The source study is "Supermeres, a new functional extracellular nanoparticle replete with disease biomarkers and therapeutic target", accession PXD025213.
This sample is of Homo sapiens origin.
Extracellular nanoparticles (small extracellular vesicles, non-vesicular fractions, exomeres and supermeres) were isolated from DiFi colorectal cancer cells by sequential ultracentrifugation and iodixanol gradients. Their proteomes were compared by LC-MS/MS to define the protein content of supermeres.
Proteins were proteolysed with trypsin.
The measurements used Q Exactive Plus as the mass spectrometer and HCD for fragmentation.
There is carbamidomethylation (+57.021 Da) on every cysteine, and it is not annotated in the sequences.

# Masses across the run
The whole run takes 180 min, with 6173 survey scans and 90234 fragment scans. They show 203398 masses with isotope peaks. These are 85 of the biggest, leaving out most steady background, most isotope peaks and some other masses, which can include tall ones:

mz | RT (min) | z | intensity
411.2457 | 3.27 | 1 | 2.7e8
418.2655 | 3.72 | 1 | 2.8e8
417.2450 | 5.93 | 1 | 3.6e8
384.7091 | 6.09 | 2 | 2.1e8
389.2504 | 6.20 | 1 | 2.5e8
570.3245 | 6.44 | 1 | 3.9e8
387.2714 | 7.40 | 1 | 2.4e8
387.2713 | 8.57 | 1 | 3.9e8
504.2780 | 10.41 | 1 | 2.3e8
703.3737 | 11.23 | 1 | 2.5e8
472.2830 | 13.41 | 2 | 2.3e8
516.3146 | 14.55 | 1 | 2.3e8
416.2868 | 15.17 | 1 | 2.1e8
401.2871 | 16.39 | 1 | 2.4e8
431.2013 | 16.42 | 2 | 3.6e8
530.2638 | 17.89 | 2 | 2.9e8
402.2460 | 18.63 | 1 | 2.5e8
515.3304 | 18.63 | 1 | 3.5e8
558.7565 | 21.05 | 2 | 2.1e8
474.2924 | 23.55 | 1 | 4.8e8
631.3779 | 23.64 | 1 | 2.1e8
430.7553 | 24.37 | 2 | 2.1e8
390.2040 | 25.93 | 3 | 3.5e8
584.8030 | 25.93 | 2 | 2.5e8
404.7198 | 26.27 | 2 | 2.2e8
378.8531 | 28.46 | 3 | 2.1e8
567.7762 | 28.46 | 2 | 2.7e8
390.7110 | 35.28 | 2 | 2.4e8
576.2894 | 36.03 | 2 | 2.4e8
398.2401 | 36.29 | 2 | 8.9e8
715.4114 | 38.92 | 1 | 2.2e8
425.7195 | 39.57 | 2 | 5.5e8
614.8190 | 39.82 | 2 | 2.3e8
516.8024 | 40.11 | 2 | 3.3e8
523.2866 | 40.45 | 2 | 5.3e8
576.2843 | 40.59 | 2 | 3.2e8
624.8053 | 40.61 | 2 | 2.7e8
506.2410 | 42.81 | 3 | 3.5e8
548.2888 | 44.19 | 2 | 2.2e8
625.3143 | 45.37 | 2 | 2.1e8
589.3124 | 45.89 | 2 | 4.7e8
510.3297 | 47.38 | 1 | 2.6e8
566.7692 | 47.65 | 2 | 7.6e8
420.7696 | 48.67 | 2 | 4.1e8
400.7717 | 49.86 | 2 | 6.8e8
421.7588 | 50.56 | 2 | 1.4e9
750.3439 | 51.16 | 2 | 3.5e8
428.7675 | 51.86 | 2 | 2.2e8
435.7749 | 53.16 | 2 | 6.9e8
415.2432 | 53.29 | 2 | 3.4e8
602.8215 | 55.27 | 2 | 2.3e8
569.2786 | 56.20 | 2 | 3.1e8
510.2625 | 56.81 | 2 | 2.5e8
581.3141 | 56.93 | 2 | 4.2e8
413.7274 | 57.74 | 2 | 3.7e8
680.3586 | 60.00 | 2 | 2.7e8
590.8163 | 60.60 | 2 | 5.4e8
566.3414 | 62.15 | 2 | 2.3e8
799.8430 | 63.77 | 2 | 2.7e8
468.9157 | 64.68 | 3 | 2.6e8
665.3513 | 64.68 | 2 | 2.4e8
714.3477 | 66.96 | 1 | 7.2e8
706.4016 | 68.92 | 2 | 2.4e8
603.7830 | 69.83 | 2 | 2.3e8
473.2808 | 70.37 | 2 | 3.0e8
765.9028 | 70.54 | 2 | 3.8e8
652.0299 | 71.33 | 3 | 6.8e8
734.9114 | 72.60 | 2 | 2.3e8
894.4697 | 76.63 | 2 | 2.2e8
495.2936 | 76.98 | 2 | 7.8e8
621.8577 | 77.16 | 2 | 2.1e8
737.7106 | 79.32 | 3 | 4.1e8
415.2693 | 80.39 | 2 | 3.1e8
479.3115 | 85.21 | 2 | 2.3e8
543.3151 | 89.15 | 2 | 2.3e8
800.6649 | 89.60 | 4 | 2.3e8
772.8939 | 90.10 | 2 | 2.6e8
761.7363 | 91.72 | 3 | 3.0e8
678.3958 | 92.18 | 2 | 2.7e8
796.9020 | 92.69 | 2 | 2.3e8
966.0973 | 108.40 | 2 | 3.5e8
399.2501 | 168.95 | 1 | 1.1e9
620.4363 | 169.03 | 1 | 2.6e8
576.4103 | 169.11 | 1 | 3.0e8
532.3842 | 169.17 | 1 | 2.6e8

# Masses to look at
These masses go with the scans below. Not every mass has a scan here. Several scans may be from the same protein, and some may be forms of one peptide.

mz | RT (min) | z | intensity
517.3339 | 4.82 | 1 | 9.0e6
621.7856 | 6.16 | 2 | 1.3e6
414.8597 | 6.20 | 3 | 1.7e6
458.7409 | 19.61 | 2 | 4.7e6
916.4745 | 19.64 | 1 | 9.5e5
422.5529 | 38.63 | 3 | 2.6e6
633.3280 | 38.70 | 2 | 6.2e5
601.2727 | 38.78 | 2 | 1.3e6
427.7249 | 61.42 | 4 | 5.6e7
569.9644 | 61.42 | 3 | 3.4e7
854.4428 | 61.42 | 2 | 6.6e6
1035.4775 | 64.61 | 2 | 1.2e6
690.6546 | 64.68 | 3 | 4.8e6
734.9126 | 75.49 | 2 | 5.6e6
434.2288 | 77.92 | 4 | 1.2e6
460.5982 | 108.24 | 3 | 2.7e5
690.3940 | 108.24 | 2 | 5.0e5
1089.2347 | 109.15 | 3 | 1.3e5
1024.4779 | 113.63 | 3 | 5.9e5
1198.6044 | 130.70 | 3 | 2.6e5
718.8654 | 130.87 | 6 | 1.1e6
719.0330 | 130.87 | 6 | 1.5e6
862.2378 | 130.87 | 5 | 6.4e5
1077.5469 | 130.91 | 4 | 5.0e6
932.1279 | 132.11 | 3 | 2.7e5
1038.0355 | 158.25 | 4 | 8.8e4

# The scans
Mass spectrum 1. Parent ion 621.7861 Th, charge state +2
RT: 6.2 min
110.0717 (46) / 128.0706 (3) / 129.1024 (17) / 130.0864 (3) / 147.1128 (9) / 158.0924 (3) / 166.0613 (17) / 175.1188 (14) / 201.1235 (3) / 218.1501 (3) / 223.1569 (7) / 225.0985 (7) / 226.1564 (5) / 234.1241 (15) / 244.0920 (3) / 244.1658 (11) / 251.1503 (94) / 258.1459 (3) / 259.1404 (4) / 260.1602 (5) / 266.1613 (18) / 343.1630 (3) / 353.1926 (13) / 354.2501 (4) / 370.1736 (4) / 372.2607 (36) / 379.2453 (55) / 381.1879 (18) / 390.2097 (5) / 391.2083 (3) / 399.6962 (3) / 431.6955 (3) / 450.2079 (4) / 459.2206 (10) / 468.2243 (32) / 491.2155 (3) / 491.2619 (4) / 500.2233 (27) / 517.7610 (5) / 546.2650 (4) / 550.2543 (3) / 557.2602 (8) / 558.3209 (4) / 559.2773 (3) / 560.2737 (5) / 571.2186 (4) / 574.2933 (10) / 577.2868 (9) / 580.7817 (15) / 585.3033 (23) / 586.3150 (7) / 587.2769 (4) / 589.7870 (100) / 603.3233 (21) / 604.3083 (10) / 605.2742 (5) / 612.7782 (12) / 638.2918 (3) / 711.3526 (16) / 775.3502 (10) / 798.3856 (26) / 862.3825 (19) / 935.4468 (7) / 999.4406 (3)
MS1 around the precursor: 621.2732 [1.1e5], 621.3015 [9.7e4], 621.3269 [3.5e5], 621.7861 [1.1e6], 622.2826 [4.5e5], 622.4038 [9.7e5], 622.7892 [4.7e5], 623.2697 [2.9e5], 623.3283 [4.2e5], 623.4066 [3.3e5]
Proposed peptides:
1) SGVHSHM(ox)TNTR (almost certain)
Protein: 5-oxoprolinase (OPLAH, O14841)
Fragment ions: 110.0717 [imm(H)], 158.0924 [y1-NH3], 175.1188 [y1], 259.1404 [y2-NH3], 353.1926 [a4], 381.1879 [b4], 390.2097 [y3], 399.6962 [y7-CH4SO++], 431.6955 [y7++], 450.2079 [b5-H2O], 468.2243 [b5], 491.2155 [y8-H2O++], 491.2619 [y4], 500.2233 [y8++], 574.2933 [y5-CH4SO], 577.2868 [a6], 589.7870 [precursor-CH4SO++], 605.2742 [b6], 612.7782 [precursor-H2O++], 638.2918 [y5], 711.3526 [y6-CH4SO], 775.3502 [y6], 798.3856 [y7-CH4SO], 862.3825 [y7], 935.4468 [y8-CH4SO], 999.4406 [y8]

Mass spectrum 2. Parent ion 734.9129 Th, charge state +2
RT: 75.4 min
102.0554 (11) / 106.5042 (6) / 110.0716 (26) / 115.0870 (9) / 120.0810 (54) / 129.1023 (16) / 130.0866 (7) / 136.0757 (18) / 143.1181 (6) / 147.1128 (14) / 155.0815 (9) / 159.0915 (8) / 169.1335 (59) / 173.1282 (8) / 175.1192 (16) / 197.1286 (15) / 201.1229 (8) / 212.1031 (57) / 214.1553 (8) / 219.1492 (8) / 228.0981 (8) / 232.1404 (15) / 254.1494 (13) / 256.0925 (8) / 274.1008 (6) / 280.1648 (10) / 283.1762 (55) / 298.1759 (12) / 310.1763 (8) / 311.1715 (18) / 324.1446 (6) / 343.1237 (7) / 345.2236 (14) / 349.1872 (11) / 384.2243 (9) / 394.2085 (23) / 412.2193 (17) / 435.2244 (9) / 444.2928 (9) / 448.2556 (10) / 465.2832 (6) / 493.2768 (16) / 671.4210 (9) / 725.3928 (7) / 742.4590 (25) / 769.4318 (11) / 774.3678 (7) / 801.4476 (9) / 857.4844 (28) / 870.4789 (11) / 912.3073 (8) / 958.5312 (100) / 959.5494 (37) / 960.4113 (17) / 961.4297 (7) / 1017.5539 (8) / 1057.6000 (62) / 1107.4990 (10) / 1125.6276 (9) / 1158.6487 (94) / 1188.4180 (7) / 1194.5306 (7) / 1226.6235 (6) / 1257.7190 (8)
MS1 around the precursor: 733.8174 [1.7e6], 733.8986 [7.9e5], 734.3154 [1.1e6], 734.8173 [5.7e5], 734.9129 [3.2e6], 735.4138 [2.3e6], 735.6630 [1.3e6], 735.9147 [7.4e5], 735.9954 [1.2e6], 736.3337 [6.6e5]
Proposed peptides:
1) GGPVTVTDANLVLGR (almost certain)
Protein: 5-oxoprolinase (OPLAH, O14841)
Fragment ions: 155.0815 [internal GP], 169.1335 [internal PV-CO], 173.1282 [internal VT-CO], 175.1192 [y1], 197.1286 [internal PV], 201.1229 [internal VT], 212.1031 [b3], 232.1404 [y2], 254.1494 [internal GPV], 280.1648 [internal PVT-H2O], 283.1762 [a4], 298.1759 [internal PVT], 311.1715 [b4], 345.2236 [y3], 384.2243 [a5], 394.2085 [b5-H2O], 412.2193 [b5], 444.2928 [y4], 493.2768 [b6-H2O], 671.4210 [y6], 742.4590 [y7], 857.4844 [y8], 958.5312 [y9], 1057.6000 [y10], 1158.6487 [y11], 1257.7190 [y12]

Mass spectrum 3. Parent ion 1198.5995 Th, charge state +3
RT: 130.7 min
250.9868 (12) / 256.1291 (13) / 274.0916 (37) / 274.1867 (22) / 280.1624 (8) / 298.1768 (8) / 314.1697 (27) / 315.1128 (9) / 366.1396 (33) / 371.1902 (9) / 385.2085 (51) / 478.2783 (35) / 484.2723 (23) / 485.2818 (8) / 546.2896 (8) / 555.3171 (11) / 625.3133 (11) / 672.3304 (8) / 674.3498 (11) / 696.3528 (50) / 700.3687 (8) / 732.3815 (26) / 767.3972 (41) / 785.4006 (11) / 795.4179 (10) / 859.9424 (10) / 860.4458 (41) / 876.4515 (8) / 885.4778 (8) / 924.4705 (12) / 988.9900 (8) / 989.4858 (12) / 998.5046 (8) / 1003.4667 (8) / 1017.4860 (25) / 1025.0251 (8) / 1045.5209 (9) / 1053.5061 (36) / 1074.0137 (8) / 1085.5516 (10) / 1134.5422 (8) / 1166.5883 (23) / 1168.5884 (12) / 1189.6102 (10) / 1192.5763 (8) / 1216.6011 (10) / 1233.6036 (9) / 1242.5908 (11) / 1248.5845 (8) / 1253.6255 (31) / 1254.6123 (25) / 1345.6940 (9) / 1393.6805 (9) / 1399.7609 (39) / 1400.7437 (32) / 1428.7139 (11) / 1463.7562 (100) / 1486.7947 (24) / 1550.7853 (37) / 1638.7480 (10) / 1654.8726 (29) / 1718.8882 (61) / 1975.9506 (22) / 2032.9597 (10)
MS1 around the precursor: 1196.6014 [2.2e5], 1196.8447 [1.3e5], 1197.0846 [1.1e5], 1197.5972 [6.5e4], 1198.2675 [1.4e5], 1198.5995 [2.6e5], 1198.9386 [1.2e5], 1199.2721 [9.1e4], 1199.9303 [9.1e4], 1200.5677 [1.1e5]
Proposed peptides:
1) ALEAVATEVNSFLTNGPCPASPLSLEEVAM(ox)GFVR with an M+1 precursor (highly likely)
Protein: 5-oxoprolinase (OPLAH, O14841)
Fragment ions: 256.1291 [internal PAS], 274.1867 [y2], 298.1768 [internal SPL], 314.1697 [b3], 315.1128 [internal GPC], 371.1902 [internal EAVA], 385.2085 [b4], 478.2783 [y4], 484.2723 [b5], 555.3171 [b6], 625.3133 [y5], 696.3528 [y6], 732.3815 [y13++], 767.3972 [b8-H2O], 785.4006 [b8], 795.4179 [y7], 859.9424 [y16++], 860.4458 [y16++ isotope], 924.4705 [y8], 998.5046 [b10], 1053.5061 [y9], 1074.0137 [y20++], 1085.5516 [b11], 1166.5883 [y10], 1192.5763 [precursor-NH3+++], 1253.6255 [y11], 1254.6123 [y23++], 1345.6940 [b13], 1399.7609 [y13-CH4SO], 1428.7139 [b14-H2O], 1463.7562 [y13], 1486.7947 [y14-CH4SO], 1550.7853 [y14], 1654.8726 [y16-CH4SO], 1718.8882 [y16], 1975.9506 [y18], 2032.9597 [y19]

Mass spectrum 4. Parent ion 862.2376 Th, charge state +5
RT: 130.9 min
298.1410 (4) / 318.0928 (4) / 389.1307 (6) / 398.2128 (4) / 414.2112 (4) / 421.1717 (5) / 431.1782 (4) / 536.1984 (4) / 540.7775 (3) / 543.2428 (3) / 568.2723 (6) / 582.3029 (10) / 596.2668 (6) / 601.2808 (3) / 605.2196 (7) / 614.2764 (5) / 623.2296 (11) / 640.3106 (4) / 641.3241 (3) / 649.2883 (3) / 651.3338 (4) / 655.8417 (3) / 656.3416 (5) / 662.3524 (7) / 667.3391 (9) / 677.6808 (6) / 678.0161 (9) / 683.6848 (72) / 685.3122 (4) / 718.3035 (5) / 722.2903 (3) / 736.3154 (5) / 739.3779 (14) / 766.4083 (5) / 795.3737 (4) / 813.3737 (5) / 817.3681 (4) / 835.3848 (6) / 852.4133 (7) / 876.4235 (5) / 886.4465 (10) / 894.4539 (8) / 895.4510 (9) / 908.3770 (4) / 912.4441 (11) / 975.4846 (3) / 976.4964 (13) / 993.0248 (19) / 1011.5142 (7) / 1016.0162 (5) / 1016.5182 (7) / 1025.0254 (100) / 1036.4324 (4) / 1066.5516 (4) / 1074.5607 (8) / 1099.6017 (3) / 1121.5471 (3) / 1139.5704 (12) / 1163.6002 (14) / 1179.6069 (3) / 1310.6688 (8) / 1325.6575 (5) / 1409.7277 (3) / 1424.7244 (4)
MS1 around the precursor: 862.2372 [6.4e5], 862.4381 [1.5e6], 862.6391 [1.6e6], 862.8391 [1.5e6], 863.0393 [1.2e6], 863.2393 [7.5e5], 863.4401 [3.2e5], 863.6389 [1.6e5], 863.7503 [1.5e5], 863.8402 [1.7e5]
Proposed peptides:
1) GSTPEAAAQVVQWVSFADSDIVPPASTWVFPTLGIM(ox)HHNK (highly likely)
Protein: Elongation factor 1-gamma (EEF1G, P26641)
Fragment ions: 298.1410 [internal PEA], 318.0928 [internal DSD], 389.1307 [internal ADSD], 398.2128 [y3], 414.2112 [internal VQW], 421.1717 [internal SFAD], 431.1782 [internal DSDI], 543.2428 [b6], 568.2723 [internal PEAAAQ], 582.3029 [y10++], 596.2668 [b7-H2O], 614.2764 [b7], 640.3106 [internal PPASTW], 651.3338 [y17+++], 655.8417 [y11++], 656.3416 [y11++ isotope], 683.6848 [y18+++], 685.3122 [b8], 795.3737 [b9-H2O], 813.3737 [b9], 835.3848 [y7-NH3], 852.4133 [y7], 912.4441 [b10], 976.4964 [y17++], 993.0248 [y18-CH4SO++], 1011.5142 [b11], 1016.0162 [y18-H2O++], 1016.5182 [y18-NH3++], 1025.0254 [y18++], 1066.5516 [y9], 1074.5607 [y19++], 1099.6017 [y10-CH4SO], 1121.5471 [b12-H2O], 1139.5704 [b12], 1163.6002 [y10], 1179.6069 [y21-H2O++], 1310.6688 [y11], 1325.6575 [b13], 1409.7277 [y12], 1424.7244 [b14]

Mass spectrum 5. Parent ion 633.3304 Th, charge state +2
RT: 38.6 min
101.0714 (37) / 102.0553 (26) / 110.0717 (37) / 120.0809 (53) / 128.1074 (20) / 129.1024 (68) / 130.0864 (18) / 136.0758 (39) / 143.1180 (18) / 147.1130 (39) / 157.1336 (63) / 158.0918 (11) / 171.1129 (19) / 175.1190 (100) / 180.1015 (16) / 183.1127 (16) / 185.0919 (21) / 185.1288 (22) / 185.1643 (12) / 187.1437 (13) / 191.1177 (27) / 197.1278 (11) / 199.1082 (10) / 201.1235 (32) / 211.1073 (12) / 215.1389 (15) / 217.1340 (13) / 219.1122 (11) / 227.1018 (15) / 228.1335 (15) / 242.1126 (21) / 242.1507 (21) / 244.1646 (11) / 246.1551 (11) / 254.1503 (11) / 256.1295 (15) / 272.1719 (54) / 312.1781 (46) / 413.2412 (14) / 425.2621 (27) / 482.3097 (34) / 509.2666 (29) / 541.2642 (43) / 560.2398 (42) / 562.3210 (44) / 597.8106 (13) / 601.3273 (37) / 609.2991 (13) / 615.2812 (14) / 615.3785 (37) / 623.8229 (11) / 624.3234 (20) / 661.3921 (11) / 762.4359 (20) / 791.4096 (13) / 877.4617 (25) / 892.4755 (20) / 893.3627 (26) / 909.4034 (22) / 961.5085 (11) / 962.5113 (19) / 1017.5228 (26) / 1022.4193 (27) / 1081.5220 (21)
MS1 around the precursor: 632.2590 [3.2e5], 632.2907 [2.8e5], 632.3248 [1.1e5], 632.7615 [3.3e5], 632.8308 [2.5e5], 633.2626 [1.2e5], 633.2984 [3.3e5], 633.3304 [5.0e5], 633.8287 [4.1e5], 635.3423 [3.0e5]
Proposed peptides:
1) ALGM(ox)DTVHIHR (almost certain)
Protein: 5-oxoprolinase (OPLAH, O14841)
Fragment ions: 110.0717 [imm(H)], 157.1336 [a2], 158.0918 [y1-NH3], 175.1190 [y1], 185.1288 [b2], 242.1507 [b3], 312.1781 [y2], 425.2621 [y3], 509.2666 [y9-CH4SO++], 541.2642 [y9++], 562.3210 [y4], 597.8106 [y10++], 601.3273 [precursor-CH4SO++], 624.3234 [precursor-H2O++], 661.3921 [y5], 762.4359 [y6], 877.4617 [y7], 1017.5228 [y9-CH4SO], 1081.5220 [y9]

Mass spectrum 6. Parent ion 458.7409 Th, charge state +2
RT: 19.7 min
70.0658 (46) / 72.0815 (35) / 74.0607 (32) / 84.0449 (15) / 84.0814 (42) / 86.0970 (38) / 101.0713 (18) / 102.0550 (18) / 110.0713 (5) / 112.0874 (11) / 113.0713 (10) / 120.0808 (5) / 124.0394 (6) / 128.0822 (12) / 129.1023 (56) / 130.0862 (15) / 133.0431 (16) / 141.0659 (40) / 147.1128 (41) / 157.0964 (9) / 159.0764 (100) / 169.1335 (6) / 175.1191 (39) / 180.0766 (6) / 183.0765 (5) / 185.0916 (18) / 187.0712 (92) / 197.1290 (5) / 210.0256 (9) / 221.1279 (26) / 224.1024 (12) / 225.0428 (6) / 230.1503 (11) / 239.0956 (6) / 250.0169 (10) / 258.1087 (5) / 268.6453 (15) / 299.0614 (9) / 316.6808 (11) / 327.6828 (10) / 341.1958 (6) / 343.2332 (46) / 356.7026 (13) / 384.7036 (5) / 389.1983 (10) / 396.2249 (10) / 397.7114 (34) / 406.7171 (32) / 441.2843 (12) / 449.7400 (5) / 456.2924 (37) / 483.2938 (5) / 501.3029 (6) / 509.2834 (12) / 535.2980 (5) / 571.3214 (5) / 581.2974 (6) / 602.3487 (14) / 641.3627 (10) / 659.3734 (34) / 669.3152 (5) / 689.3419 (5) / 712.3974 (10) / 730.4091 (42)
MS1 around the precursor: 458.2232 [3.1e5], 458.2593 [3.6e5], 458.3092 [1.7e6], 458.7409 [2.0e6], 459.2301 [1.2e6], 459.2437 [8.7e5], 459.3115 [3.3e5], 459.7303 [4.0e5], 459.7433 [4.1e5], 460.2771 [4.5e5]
Proposed peptides:
1) GEAGTGTPVK (almost certain)
Protein: 5-oxoprolinase (OPLAH, O14841)
Fragment ions: 70.0658 [imm(P)], 72.0815 [imm(V)], 74.0607 [imm(T)], 84.0449 [imm(E-H2O)], 84.0814 [imm(K-NH3)], 102.0550 [imm(E)], 129.1023 [y1-H2O], 130.0862 [y1-NH3], 147.1128 [y1], 159.0764 [a2], 169.1335 [internal PV-CO], 187.0712 [b2], 197.1290 [internal PV], 258.1087 [b3], 343.2332 [y3], 356.7026 [y8-H2O++], 483.2938 [y5-H2O], 501.3029 [y5], 602.3487 [y6], 641.3627 [y7-H2O], 659.3734 [y7], 712.3974 [y8-H2O], 730.4091 [y8]

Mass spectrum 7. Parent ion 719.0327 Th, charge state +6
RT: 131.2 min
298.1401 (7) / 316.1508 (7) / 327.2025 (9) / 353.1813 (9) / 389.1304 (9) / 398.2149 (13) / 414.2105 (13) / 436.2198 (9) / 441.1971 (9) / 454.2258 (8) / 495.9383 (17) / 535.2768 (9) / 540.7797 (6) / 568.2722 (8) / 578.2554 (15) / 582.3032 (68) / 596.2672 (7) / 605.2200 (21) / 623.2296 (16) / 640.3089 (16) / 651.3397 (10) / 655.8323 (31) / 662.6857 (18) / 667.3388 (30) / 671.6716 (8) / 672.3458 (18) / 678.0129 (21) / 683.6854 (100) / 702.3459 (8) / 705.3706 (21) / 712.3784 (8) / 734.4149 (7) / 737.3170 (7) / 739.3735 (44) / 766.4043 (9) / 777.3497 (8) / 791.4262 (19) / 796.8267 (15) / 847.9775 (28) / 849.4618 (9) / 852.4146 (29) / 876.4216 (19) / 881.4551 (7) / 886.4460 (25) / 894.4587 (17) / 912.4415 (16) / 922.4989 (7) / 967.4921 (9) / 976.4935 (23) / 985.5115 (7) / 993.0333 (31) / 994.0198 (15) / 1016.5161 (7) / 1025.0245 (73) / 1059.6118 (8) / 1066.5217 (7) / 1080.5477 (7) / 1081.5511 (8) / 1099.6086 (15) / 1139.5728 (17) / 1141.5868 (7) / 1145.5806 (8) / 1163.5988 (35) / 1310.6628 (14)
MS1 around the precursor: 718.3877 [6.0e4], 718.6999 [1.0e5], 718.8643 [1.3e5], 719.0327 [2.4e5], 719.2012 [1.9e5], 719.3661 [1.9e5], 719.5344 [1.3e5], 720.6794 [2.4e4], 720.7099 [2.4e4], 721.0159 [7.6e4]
Proposed peptides:
1) GSTPEAAAQVVQWVSFADSDIVPPASTWVFPTLGIM(ox)HHNK with an M+2 precursor (highly likely)
Protein: Elongation factor 1-gamma (EEF1G, P26641)
Fragment ions: 298.1401 [internal PEA], 316.1508 [internal SDI], 327.2025 [internal QVV], 353.1813 [internal PPAS], 389.1304 [internal ADSD], 398.2149 [y3], 414.2105 [internal VQW], 535.2768 [y4], 568.2722 [internal PEAAAQ], 582.3032 [y10++], 596.2672 [b7-H2O], 640.3089 [internal PPASTW], 651.3397 [y17+++], 655.8323 [y11++], 683.6854 [y18+++], 705.3706 [y12++], 852.4146 [y7], 912.4415 [b10], 967.4921 [y17-H2O++], 976.4935 [y17++], 1016.5161 [y18-NH3++], 1025.0245 [y18++], 1139.5728 [b12], 1145.5806 [y10-H2O], 1163.5988 [y10], 1310.6628 [y11]

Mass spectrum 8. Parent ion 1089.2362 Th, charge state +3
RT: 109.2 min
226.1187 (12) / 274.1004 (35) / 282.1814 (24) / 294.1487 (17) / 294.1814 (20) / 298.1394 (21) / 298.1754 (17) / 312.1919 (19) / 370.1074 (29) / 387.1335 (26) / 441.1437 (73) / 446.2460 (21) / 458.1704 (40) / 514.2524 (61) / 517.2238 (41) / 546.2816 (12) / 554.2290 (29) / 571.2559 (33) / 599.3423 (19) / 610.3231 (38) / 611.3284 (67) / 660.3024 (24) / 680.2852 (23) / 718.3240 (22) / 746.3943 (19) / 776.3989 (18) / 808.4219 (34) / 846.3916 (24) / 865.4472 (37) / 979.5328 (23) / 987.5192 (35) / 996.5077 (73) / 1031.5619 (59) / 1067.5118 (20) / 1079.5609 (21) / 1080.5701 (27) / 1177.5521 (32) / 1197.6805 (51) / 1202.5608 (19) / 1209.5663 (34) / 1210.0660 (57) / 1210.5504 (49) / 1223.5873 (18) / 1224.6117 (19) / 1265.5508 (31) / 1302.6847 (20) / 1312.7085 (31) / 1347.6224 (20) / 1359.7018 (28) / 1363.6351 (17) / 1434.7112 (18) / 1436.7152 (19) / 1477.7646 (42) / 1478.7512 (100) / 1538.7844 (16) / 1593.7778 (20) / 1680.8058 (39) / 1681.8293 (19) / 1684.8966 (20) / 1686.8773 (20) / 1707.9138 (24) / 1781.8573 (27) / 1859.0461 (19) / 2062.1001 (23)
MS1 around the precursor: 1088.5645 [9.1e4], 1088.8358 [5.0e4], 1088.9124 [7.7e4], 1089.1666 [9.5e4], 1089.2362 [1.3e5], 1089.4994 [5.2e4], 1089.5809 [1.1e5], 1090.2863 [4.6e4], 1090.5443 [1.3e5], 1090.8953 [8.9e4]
Proposed peptides:
1) TGDICISVGAEVPGTVGPQLDPIQLSIFSHR with an M+2 precursor (highly likely)
Protein: 5-oxoprolinase (OPLAH, O14841)
Fragment ions: 274.1004 [b3], 546.2816 [y4], 599.3423 [y10++], 660.3024 [b6], 746.3943 [y6], 846.3916 [b8], 987.5192 [y8], 1031.5619 [y19++], 1197.6805 [y10], 1202.5608 [b12], 1302.6847 [y25++], 1312.7085 [y11], 1707.9138 [y15], 2062.1001 [y19]

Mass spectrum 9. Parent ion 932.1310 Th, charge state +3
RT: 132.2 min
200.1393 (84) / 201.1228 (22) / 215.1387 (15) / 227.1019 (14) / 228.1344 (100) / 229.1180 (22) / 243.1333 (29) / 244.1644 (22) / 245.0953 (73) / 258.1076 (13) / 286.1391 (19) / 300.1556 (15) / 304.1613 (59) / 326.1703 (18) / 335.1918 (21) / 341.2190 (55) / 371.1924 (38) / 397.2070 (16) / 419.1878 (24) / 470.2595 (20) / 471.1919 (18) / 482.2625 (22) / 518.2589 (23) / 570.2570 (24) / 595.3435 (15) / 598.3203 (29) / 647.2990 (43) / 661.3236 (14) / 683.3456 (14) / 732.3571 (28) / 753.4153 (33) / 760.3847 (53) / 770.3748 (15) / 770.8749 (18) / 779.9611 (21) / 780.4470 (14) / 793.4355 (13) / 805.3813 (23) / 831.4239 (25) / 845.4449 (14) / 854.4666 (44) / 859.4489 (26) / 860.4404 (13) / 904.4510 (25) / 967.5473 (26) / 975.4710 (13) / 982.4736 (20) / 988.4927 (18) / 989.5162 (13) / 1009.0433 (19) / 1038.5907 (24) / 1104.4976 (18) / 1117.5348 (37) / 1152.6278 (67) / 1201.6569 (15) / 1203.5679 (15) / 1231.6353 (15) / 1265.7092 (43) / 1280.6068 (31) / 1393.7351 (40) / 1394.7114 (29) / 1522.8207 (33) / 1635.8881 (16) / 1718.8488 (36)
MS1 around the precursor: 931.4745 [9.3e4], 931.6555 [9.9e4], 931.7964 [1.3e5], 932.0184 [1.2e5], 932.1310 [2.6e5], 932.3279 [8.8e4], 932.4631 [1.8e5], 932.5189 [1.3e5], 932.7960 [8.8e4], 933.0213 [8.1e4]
Proposed peptides:
1) GDLFDLAVPM(ox)PEVLYEEVLEVDER with an M+1 precursor (almost certain)
Protein: 5-oxoprolinase (OPLAH, O14841)
Fragment ions: 286.1391 [b3], 300.1556 [internal DLA], 304.1613 [y2], 326.1703 [internal PEV], 419.1878 [y3], 471.1919 [internal PM(ox)PE], 518.2589 [y4], 570.2570 [internal PM(ox)PEV], 647.2990 [y5], 661.3236 [b6], 683.3456 [internal PM(ox)PEVL], 732.3571 [b7], 760.3847 [y6], 831.4239 [b8], 859.4489 [y7], 988.4927 [y8], 1117.5348 [y9], 1280.6068 [y10], 1718.8488 [y14]

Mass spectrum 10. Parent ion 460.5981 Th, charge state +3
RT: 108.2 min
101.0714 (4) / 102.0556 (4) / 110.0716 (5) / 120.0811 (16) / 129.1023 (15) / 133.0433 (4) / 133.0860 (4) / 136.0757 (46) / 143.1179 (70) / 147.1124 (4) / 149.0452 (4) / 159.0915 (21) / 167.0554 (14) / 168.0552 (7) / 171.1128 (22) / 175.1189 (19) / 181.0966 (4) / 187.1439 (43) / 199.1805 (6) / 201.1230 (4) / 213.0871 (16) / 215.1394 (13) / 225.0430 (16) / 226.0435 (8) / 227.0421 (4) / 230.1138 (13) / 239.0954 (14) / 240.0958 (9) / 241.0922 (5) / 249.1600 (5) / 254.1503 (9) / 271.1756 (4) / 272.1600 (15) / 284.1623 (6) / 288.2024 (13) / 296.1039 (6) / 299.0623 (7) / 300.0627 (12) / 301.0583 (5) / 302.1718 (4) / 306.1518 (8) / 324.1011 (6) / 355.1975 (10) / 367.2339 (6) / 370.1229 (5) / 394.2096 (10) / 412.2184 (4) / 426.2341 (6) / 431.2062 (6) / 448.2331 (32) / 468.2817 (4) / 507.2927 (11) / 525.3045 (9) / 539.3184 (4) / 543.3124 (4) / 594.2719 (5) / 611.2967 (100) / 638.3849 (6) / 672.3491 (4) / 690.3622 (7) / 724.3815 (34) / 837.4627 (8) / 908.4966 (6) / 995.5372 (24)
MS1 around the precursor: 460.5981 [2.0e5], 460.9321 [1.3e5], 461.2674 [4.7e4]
Proposed peptides:
1) AVTLSALIYCLR (almost certain)
Protein: 5-oxoprolinase (OPLAH, O14841)
Fragment ions: 133.0433 [imm(C(cam))], 136.0757 [imm(Y)], 143.1179 [a2], 171.1128 [b2], 175.1189 [y1], 187.1439 [internal TL-CO], 201.1230 [internal VT], 215.1394 [internal TL], 254.1503 [b3-H2O], 271.1756 [y2-NH3], 272.1600 [b3], 284.1623 [internal TLS-H2O], 288.2024 [y2], 296.1039 [internal YC-CO], 302.1718 [internal TLS], 306.1518 [y4++], 324.1011 [internal YC], 367.2339 [b4-H2O], 431.2062 [y3-NH3], 448.2331 [y3], 525.3045 [b6-H2O], 543.3124 [b6], 594.2719 [y4-NH3], 611.2967 [y4], 638.3849 [b7-H2O], 724.3815 [y5], 837.4627 [y6], 908.4966 [y7], 995.5372 [y8]

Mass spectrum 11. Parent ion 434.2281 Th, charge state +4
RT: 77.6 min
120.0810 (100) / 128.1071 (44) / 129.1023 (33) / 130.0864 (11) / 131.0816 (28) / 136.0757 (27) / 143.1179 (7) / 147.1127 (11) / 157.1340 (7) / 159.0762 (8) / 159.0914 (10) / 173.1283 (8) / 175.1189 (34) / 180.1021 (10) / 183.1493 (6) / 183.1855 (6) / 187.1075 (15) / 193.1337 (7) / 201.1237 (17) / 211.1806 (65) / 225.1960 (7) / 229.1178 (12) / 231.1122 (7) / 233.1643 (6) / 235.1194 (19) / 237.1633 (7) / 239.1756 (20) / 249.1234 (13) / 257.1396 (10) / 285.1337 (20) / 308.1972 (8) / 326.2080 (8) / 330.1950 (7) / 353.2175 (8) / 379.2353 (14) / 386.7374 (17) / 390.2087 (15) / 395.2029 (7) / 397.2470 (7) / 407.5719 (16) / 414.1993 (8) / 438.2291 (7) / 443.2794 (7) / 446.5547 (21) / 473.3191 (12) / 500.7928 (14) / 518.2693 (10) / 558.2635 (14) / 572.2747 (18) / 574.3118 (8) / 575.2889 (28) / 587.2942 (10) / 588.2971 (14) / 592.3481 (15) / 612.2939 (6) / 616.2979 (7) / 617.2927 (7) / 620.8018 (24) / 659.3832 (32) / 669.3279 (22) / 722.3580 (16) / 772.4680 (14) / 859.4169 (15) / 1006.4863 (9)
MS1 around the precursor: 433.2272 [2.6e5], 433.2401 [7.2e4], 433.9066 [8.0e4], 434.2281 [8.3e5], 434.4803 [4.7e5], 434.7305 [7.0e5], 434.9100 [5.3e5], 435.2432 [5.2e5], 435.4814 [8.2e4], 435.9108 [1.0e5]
Proposed peptides:
1) (+26)-VLSAPPHFHFGQTNR (more likely than not)
Protein: Elongation factor 1-gamma (EEF1G, P26641), if the peptide is right
Fragment ions: 120.0810 [imm(F)], 131.0816 [internal SA-CO], 159.0762 [internal SA], 173.1283 [internal LS-CO], 175.1189 [y1], 201.1237 [internal LS], 211.1806 [a2], 235.1194 [internal PH], 239.1756 [b2], 257.1396 [internal HF-CO], 285.1337 [internal HF], 308.1972 [b3-H2O], 326.2080 [b3], 379.2353 [b4-H2O], 390.2087 [y3], 397.2470 [b4], 414.1993 [y10+++], 446.5547 [y11+++], 518.2693 [y4], 558.2635 [y5-NH3], 572.2747 [y9++], 575.2889 [y5], 612.2939 [y10-NH3++], 616.2979 [internal PPHFH], 620.8018 [y10++], 669.3279 [y11++], 722.3580 [y6], 859.4169 [y7], 1006.4863 [y8]

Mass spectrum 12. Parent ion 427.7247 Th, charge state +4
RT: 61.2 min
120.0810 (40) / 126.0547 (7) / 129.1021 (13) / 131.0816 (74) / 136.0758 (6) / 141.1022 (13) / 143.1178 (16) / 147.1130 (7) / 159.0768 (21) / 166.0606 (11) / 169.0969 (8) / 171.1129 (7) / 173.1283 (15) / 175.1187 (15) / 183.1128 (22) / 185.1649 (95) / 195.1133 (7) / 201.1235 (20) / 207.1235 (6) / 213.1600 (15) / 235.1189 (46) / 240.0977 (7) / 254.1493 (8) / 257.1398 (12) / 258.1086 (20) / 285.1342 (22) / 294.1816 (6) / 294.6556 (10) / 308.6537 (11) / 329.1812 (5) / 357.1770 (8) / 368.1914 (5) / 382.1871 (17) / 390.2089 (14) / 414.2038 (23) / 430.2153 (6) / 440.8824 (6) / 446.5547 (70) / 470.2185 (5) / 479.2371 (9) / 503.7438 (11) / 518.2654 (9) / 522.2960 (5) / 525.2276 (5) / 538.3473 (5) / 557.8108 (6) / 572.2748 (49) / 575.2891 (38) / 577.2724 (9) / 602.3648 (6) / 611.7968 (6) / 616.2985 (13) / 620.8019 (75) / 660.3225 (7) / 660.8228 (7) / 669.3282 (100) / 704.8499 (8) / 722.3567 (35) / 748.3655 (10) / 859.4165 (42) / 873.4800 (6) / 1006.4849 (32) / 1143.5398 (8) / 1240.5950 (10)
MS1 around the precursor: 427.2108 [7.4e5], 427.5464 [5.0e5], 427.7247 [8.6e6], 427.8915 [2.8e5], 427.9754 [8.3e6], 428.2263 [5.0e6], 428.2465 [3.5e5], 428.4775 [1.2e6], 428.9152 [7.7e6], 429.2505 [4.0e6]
Proposed peptides:
1) VLSAPPHFHFGQTNR (almost certain)
Protein: Elongation factor 1-gamma (EEF1G, P26641)
Fragment ions: 120.0810 [imm(F)], 131.0816 [internal SA-CO], 141.1022 [internal AP-CO], 159.0768 [internal SA], 169.0969 [internal AP], 173.1283 [internal LS-CO], 175.1187 [y1], 183.1128 [internal LS-H2O], 185.1649 [a2], 195.1133 [internal PP], 201.1235 [internal LS], 207.1235 [internal PH-CO], 213.1600 [b2], 235.1189 [internal PH], 257.1398 [internal HF-CO], 285.1342 [internal HF], 382.1871 [internal PHF], 390.2089 [y3], 414.2038 [y10+++], 430.2153 [y7++], 446.5547 [y11+++], 479.2371 [internal PPHF], 503.7438 [y8++], 518.2654 [y4], 572.2748 [y9++], 575.2891 [y5], 611.7968 [y10-H2O++], 616.2985 [internal PPHFH], 620.8019 [y10++], 660.3225 [y11-H2O++], 660.8228 [y11-H2O++ isotope], 669.3282 [y11++], 704.8499 [y12++], 722.3567 [y6], 748.3655 [y13++], 859.4165 [y7], 1006.4849 [y8], 1143.5398 [y9], 1240.5950 [y10]

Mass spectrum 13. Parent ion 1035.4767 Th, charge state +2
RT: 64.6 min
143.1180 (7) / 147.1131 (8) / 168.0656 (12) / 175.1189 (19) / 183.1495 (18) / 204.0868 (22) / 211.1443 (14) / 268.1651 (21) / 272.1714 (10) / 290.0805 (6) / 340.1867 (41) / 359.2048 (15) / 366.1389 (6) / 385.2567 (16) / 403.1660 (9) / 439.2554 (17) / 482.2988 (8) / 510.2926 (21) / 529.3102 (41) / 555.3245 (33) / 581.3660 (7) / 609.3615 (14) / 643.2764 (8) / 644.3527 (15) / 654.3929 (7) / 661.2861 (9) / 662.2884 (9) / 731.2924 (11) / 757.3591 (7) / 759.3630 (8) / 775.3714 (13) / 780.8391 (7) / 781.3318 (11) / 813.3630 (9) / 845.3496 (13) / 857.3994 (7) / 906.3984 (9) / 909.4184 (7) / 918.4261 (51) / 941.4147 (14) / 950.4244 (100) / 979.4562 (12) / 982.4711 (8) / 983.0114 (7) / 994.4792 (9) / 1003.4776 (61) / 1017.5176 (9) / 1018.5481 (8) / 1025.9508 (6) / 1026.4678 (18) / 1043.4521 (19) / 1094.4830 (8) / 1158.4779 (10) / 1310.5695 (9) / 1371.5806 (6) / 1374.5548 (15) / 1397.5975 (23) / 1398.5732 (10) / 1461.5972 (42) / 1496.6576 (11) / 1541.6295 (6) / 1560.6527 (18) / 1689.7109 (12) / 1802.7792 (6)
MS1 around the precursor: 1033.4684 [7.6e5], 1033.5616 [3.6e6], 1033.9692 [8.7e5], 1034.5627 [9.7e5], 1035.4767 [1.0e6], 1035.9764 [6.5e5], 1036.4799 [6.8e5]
Proposed peptides:
1) GLPLEVSSEDHM(ox)DDGSPIR (almost certain)
Protein: 5-oxoprolinase (OPLAH, O14841)
Fragment ions: 143.1180 [a2], 175.1189 [y1], 183.1495 [internal LP-CO], 211.1443 [internal LP], 268.1651 [b3], 340.1867 [internal PLE], 385.2567 [y3], 439.2554 [internal PLEV], 482.2988 [a5], 510.2926 [b5], 529.3102 [y5], 581.3660 [a6], 609.3615 [b6], 731.2924 [y13++], 759.3630 [y7], 780.8391 [y14++], 845.3496 [y15++], 906.3984 [y8], 918.4261 [y17-CH4SO++], 941.4147 [y17-H2O++], 950.4244 [y17++], 979.4562 [y9-CH4SO], 1003.4776 [precursor-CH4SO++], 1026.4678 [precursor-H2O++], 1043.4521 [y9], 1094.4830 [y10-CH4SO], 1158.4779 [y10], 1374.5548 [y12], 1397.5975 [y13-CH4SO], 1461.5972 [y13], 1496.6576 [y14-CH4SO], 1541.6295 [b14], 1560.6527 [y14], 1689.7109 [y15], 1802.7792 [y16]

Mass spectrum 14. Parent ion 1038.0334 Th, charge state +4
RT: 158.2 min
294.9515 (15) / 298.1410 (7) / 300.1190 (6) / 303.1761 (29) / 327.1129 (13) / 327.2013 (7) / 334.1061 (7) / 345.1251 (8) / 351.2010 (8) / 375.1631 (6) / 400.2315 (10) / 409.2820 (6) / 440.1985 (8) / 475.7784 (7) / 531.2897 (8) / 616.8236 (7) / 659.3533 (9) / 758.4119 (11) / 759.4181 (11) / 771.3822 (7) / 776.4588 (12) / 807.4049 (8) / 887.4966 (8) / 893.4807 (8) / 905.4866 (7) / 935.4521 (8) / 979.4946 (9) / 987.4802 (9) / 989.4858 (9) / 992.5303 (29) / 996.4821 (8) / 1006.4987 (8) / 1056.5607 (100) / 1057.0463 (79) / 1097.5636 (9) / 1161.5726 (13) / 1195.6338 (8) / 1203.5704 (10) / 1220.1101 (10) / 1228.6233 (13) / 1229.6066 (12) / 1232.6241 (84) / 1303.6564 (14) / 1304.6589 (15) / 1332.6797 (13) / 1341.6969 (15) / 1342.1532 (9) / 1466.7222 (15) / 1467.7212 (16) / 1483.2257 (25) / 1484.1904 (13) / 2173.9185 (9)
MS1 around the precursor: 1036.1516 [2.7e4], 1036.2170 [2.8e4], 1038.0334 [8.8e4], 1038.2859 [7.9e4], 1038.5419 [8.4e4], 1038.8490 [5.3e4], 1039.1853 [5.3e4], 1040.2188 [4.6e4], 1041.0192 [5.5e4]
Proposed peptides:
1) HSGLLSALGLALADVVHEAQEPCSLLYAPETFVQLDQR with an M+1 precursor (more likely than not)
2) HSGLLSALGLALADVVHEAQ(deam)EPCSLLYAPETFVQLDQR (less likely)
Deamidation and a 13C precursor both add about 1 Da.
Protein: 5-oxoprolinase (OPLAH, O14841)
Fragment ions (first sequence): 298.1410 [internal APE], 303.1761 [y2], 531.2897 [y4], 616.8236 [y10++], 659.3533 [y5], 758.4119 [y6], 759.4181 [y6 isotope], 905.4866 [y7], 989.4858 [y8-NH3], 1056.5607 [b21++], 1161.5726 [y31+++], 1220.1101 [b24-NH3++], 1228.6233 [b24++], 1232.6241 [y10], 1303.6564 [y11], 1304.6589 [y11 isotope], 1332.6797 [b26-H2O++], 1341.6969 [b26++], 1466.7222 [y12], 1467.7212 [y12 isotope]

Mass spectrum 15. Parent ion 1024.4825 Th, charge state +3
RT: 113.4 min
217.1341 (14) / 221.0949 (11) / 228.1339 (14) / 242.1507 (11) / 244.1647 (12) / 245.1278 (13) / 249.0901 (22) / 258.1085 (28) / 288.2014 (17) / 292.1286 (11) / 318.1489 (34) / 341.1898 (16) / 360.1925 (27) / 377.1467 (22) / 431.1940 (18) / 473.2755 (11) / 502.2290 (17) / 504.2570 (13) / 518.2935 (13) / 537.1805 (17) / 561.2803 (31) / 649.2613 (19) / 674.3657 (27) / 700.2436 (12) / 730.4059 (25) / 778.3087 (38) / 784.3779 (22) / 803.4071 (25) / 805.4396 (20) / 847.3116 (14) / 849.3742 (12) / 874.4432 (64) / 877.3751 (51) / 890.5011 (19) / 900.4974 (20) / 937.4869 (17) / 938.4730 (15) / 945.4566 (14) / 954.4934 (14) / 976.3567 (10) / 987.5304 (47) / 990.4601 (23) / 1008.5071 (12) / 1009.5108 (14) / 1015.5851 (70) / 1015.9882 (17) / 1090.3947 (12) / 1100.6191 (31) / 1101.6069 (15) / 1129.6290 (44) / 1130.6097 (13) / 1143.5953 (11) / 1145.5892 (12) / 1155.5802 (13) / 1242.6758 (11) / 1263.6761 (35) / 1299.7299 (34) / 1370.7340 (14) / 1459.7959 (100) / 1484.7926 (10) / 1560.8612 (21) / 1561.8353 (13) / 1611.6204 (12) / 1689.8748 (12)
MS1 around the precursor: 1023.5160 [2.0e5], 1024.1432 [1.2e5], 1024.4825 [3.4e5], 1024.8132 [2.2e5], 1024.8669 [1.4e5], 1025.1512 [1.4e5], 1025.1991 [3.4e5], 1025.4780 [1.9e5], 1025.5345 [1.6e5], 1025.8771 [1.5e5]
Proposed peptides:
1) M(ox)TQCYFEGGYQETPVYLLAELGYGHK with an M+1 precursor (almost certain)
Protein: 5-oxoprolinase (OPLAH, O14841)
Fragment ions: 221.0949 [a2], 249.0901 [b2], 258.1085 [internal QE], 292.1286 [internal YQ], 341.1898 [y3], 360.1925 [internal PVY], 377.1467 [b3], 473.2755 [internal PVYL], 504.2570 [y4], 537.1805 [b4], 561.2803 [y5], 674.3657 [y6], 700.2436 [b5], 730.4059 [y13++], 803.4071 [y7], 847.3116 [b6], 874.4432 [y8], 976.3567 [b7], 987.5304 [y9], 1090.3947 [b9], 1100.6191 [y10], 1263.6761 [y11], 1459.7959 [y13], 1560.8612 [y14], 1611.6204 [b13], 1689.8748 [y15]

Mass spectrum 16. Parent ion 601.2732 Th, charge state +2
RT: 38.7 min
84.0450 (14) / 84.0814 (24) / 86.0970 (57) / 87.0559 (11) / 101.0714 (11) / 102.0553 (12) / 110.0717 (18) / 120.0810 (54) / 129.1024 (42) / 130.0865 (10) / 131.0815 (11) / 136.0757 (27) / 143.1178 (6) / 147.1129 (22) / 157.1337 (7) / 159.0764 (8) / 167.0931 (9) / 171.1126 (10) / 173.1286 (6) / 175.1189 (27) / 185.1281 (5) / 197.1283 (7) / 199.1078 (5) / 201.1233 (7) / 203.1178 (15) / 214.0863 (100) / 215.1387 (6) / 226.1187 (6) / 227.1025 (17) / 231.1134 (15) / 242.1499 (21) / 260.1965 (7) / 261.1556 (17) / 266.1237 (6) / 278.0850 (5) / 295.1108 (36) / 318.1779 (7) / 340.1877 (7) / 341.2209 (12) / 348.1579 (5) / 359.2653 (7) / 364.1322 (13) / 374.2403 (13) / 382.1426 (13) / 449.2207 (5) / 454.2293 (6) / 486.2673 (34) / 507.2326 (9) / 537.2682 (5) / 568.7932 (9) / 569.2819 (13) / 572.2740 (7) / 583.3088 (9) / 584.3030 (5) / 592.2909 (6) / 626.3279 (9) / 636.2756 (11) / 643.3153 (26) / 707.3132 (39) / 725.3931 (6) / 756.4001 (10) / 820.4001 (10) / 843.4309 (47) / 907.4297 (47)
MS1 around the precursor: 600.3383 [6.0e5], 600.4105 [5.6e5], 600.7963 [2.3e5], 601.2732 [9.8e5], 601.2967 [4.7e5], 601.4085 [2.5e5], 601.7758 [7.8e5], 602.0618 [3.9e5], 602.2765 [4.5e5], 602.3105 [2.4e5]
Proposed peptides:
1) FM(ox)SIAEQM(ox)GR (almost certain)
Protein: 5-oxoprolinase (OPLAH, O14841)
Fragment ions: 84.0450 [imm(E-H2O)], 86.0970 [imm(L/I)], 101.0714 [imm(Q)], 102.0553 [imm(E)], 120.0810 [imm(F)], 175.1189 [y1], 231.1134 [b2-CH4SO], 295.1108 [b2], 348.1579 [internal M(ox)SI], 364.1322 [b3-H2O], 382.1426 [b3], 507.2326 [y4], 572.2740 [y5-CH4SO], 636.2756 [y5], 643.3153 [y6-CH4SO], 707.3132 [y6], 756.4001 [y7-CH4SO], 820.4001 [y7], 843.4309 [y8-CH4SO], 907.4297 [y8]

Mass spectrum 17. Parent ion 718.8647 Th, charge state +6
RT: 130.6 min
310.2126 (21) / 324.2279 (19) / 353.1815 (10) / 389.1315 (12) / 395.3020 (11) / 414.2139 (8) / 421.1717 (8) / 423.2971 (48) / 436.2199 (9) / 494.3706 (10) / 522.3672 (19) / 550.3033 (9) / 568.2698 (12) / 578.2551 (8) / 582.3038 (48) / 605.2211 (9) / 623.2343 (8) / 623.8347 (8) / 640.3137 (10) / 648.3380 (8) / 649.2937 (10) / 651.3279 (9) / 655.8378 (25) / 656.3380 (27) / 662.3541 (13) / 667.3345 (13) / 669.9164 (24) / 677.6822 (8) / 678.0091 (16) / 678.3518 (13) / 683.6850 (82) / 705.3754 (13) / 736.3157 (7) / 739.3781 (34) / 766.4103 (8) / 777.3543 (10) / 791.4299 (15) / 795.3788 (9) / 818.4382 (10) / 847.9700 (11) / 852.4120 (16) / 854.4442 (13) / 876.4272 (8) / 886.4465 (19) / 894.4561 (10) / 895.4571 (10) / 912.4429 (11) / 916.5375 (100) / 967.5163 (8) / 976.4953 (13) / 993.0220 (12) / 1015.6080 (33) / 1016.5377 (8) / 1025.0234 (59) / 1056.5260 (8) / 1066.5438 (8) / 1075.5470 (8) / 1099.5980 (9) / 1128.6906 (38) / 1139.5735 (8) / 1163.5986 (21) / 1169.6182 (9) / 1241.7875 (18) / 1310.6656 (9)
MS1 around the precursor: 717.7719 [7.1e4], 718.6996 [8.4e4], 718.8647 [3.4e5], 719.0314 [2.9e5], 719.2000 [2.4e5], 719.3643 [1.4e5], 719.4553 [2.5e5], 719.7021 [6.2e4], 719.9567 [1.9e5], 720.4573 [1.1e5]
Proposed peptides:
1) GSTPEAAAQVVQWVSFADSDIVPPASTWVFPTLGIM(ox)HHNK with an M+1 precursor (highly likely)
Protein: Elongation factor 1-gamma (EEF1G, P26641)
Fragment ions: 310.2126 [internal IVP], 353.1815 [internal PPAS], 389.1315 [internal ADSD], 414.2139 [internal VQW], 421.1717 [internal SFAD], 550.3033 [y10-CH4SO++], 568.2698 [internal PEAAAQ], 582.3038 [y10++], 623.8347 [y11-CH4SO++], 640.3137 [internal PPASTW], 651.3279 [y17+++], 655.8378 [y11++], 656.3380 [y11++ isotope], 683.6850 [y18+++], 705.3754 [y12++], 852.4120 [y7], 912.4429 [b10], 976.4953 [y17++], 993.0220 [y18-CH4SO++], 1025.0234 [y18++], 1066.5438 [y9], 1099.5980 [y10-CH4SO], 1139.5735 [b12], 1163.5986 [y10], 1310.6656 [y11]

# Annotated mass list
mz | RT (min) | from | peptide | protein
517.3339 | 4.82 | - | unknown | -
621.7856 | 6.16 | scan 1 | SGVHSHM(ox)TNTR | OPLAH
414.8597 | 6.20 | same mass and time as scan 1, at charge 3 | SGVHSHM(ox)TNTR | OPLAH
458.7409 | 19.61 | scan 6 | GEAGTGTPVK | OPLAH
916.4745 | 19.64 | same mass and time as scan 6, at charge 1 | GEAGTGTPVK | OPLAH
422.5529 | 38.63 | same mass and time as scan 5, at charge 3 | ALGM(ox)DTVHIHR | OPLAH
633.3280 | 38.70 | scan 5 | ALGM(ox)DTVHIHR | OPLAH
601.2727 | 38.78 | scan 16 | FM(ox)SIAEQM(ox)GR | OPLAH
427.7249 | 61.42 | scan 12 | VLSAPPHFHFGQTNR | EEF1G
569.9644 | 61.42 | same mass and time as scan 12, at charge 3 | VLSAPPHFHFGQTNR | EEF1G
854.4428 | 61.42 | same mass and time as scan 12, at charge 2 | VLSAPPHFHFGQTNR | EEF1G
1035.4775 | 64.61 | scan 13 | GLPLEVSSEDHM(ox)DDGSPIR | OPLAH
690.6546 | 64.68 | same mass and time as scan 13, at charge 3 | GLPLEVSSEDHM(ox)DDGSPIR | OPLAH
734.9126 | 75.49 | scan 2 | GGPVTVTDANLVLGR | OPLAH
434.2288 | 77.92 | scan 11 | (+26)-VLSAPPHFHFGQTNR (uncertain) | EEF1G, if the peptide is right
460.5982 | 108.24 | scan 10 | AVTLSALIYCLR | OPLAH
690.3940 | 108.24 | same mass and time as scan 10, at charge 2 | AVTLSALIYCLR | OPLAH
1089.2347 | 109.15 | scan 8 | TGDICISVGAEVPGTVGPQLDPIQLSIFSHR with an M+2 precursor | OPLAH
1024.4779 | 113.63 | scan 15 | M(ox)TQCYFEGGYQETPVYLLAELGYGHK with an M+1 precursor | OPLAH
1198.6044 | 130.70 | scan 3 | ALEAVATEVNSFLTNGPCPASPLSLEEVAM(ox)GFVR with an M+1 precursor | OPLAH
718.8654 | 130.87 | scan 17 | GSTPEAAAQVVQWVSFADSDIVPPASTWVFPTLGIM(ox)HHNK with an M+1 precursor | EEF1G
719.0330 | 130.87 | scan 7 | GSTPEAAAQVVQWVSFADSDIVPPASTWVFPTLGIM(ox)HHNK with an M+2 precursor | EEF1G
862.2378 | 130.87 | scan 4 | GSTPEAAAQVVQWVSFADSDIVPPASTWVFPTLGIM(ox)HHNK | EEF1G
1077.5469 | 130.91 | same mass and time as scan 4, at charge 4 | GSTPEAAAQVVQWVSFADSDIVPPASTWVFPTLGIM(ox)HHNK | EEF1G
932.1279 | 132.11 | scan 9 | GDLFDLAVPM(ox)PEVLYEEVLEVDER with an M+1 precursor | OPLAH
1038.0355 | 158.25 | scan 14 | HSGLLSALGLALADVVHEAQEPCSLLYAPETFVQLDQR with an M+1 precursor (uncertain) | OPLAH

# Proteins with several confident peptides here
- Scans 1, 2, 3, 5, 6, 8, 9, 10, 13, 14, 15 and 16: 12 peptides of 5-oxoprolinase (OPLAH, O14841). These scans cover residues 116-139, 145-154, 386-400, 426-459, 502-550, 662-687, 714-754, 979-997, 1029-1040 and 1134-1144 of its 1288 residues.
- Scans 4, 7, 12 and 17: 2 peptides of Elongation factor 1-gamma (EEF1G, P26641). These scans cover residues 31-45 and 86-125 of its 437 residues. Scan 11 may belong here too.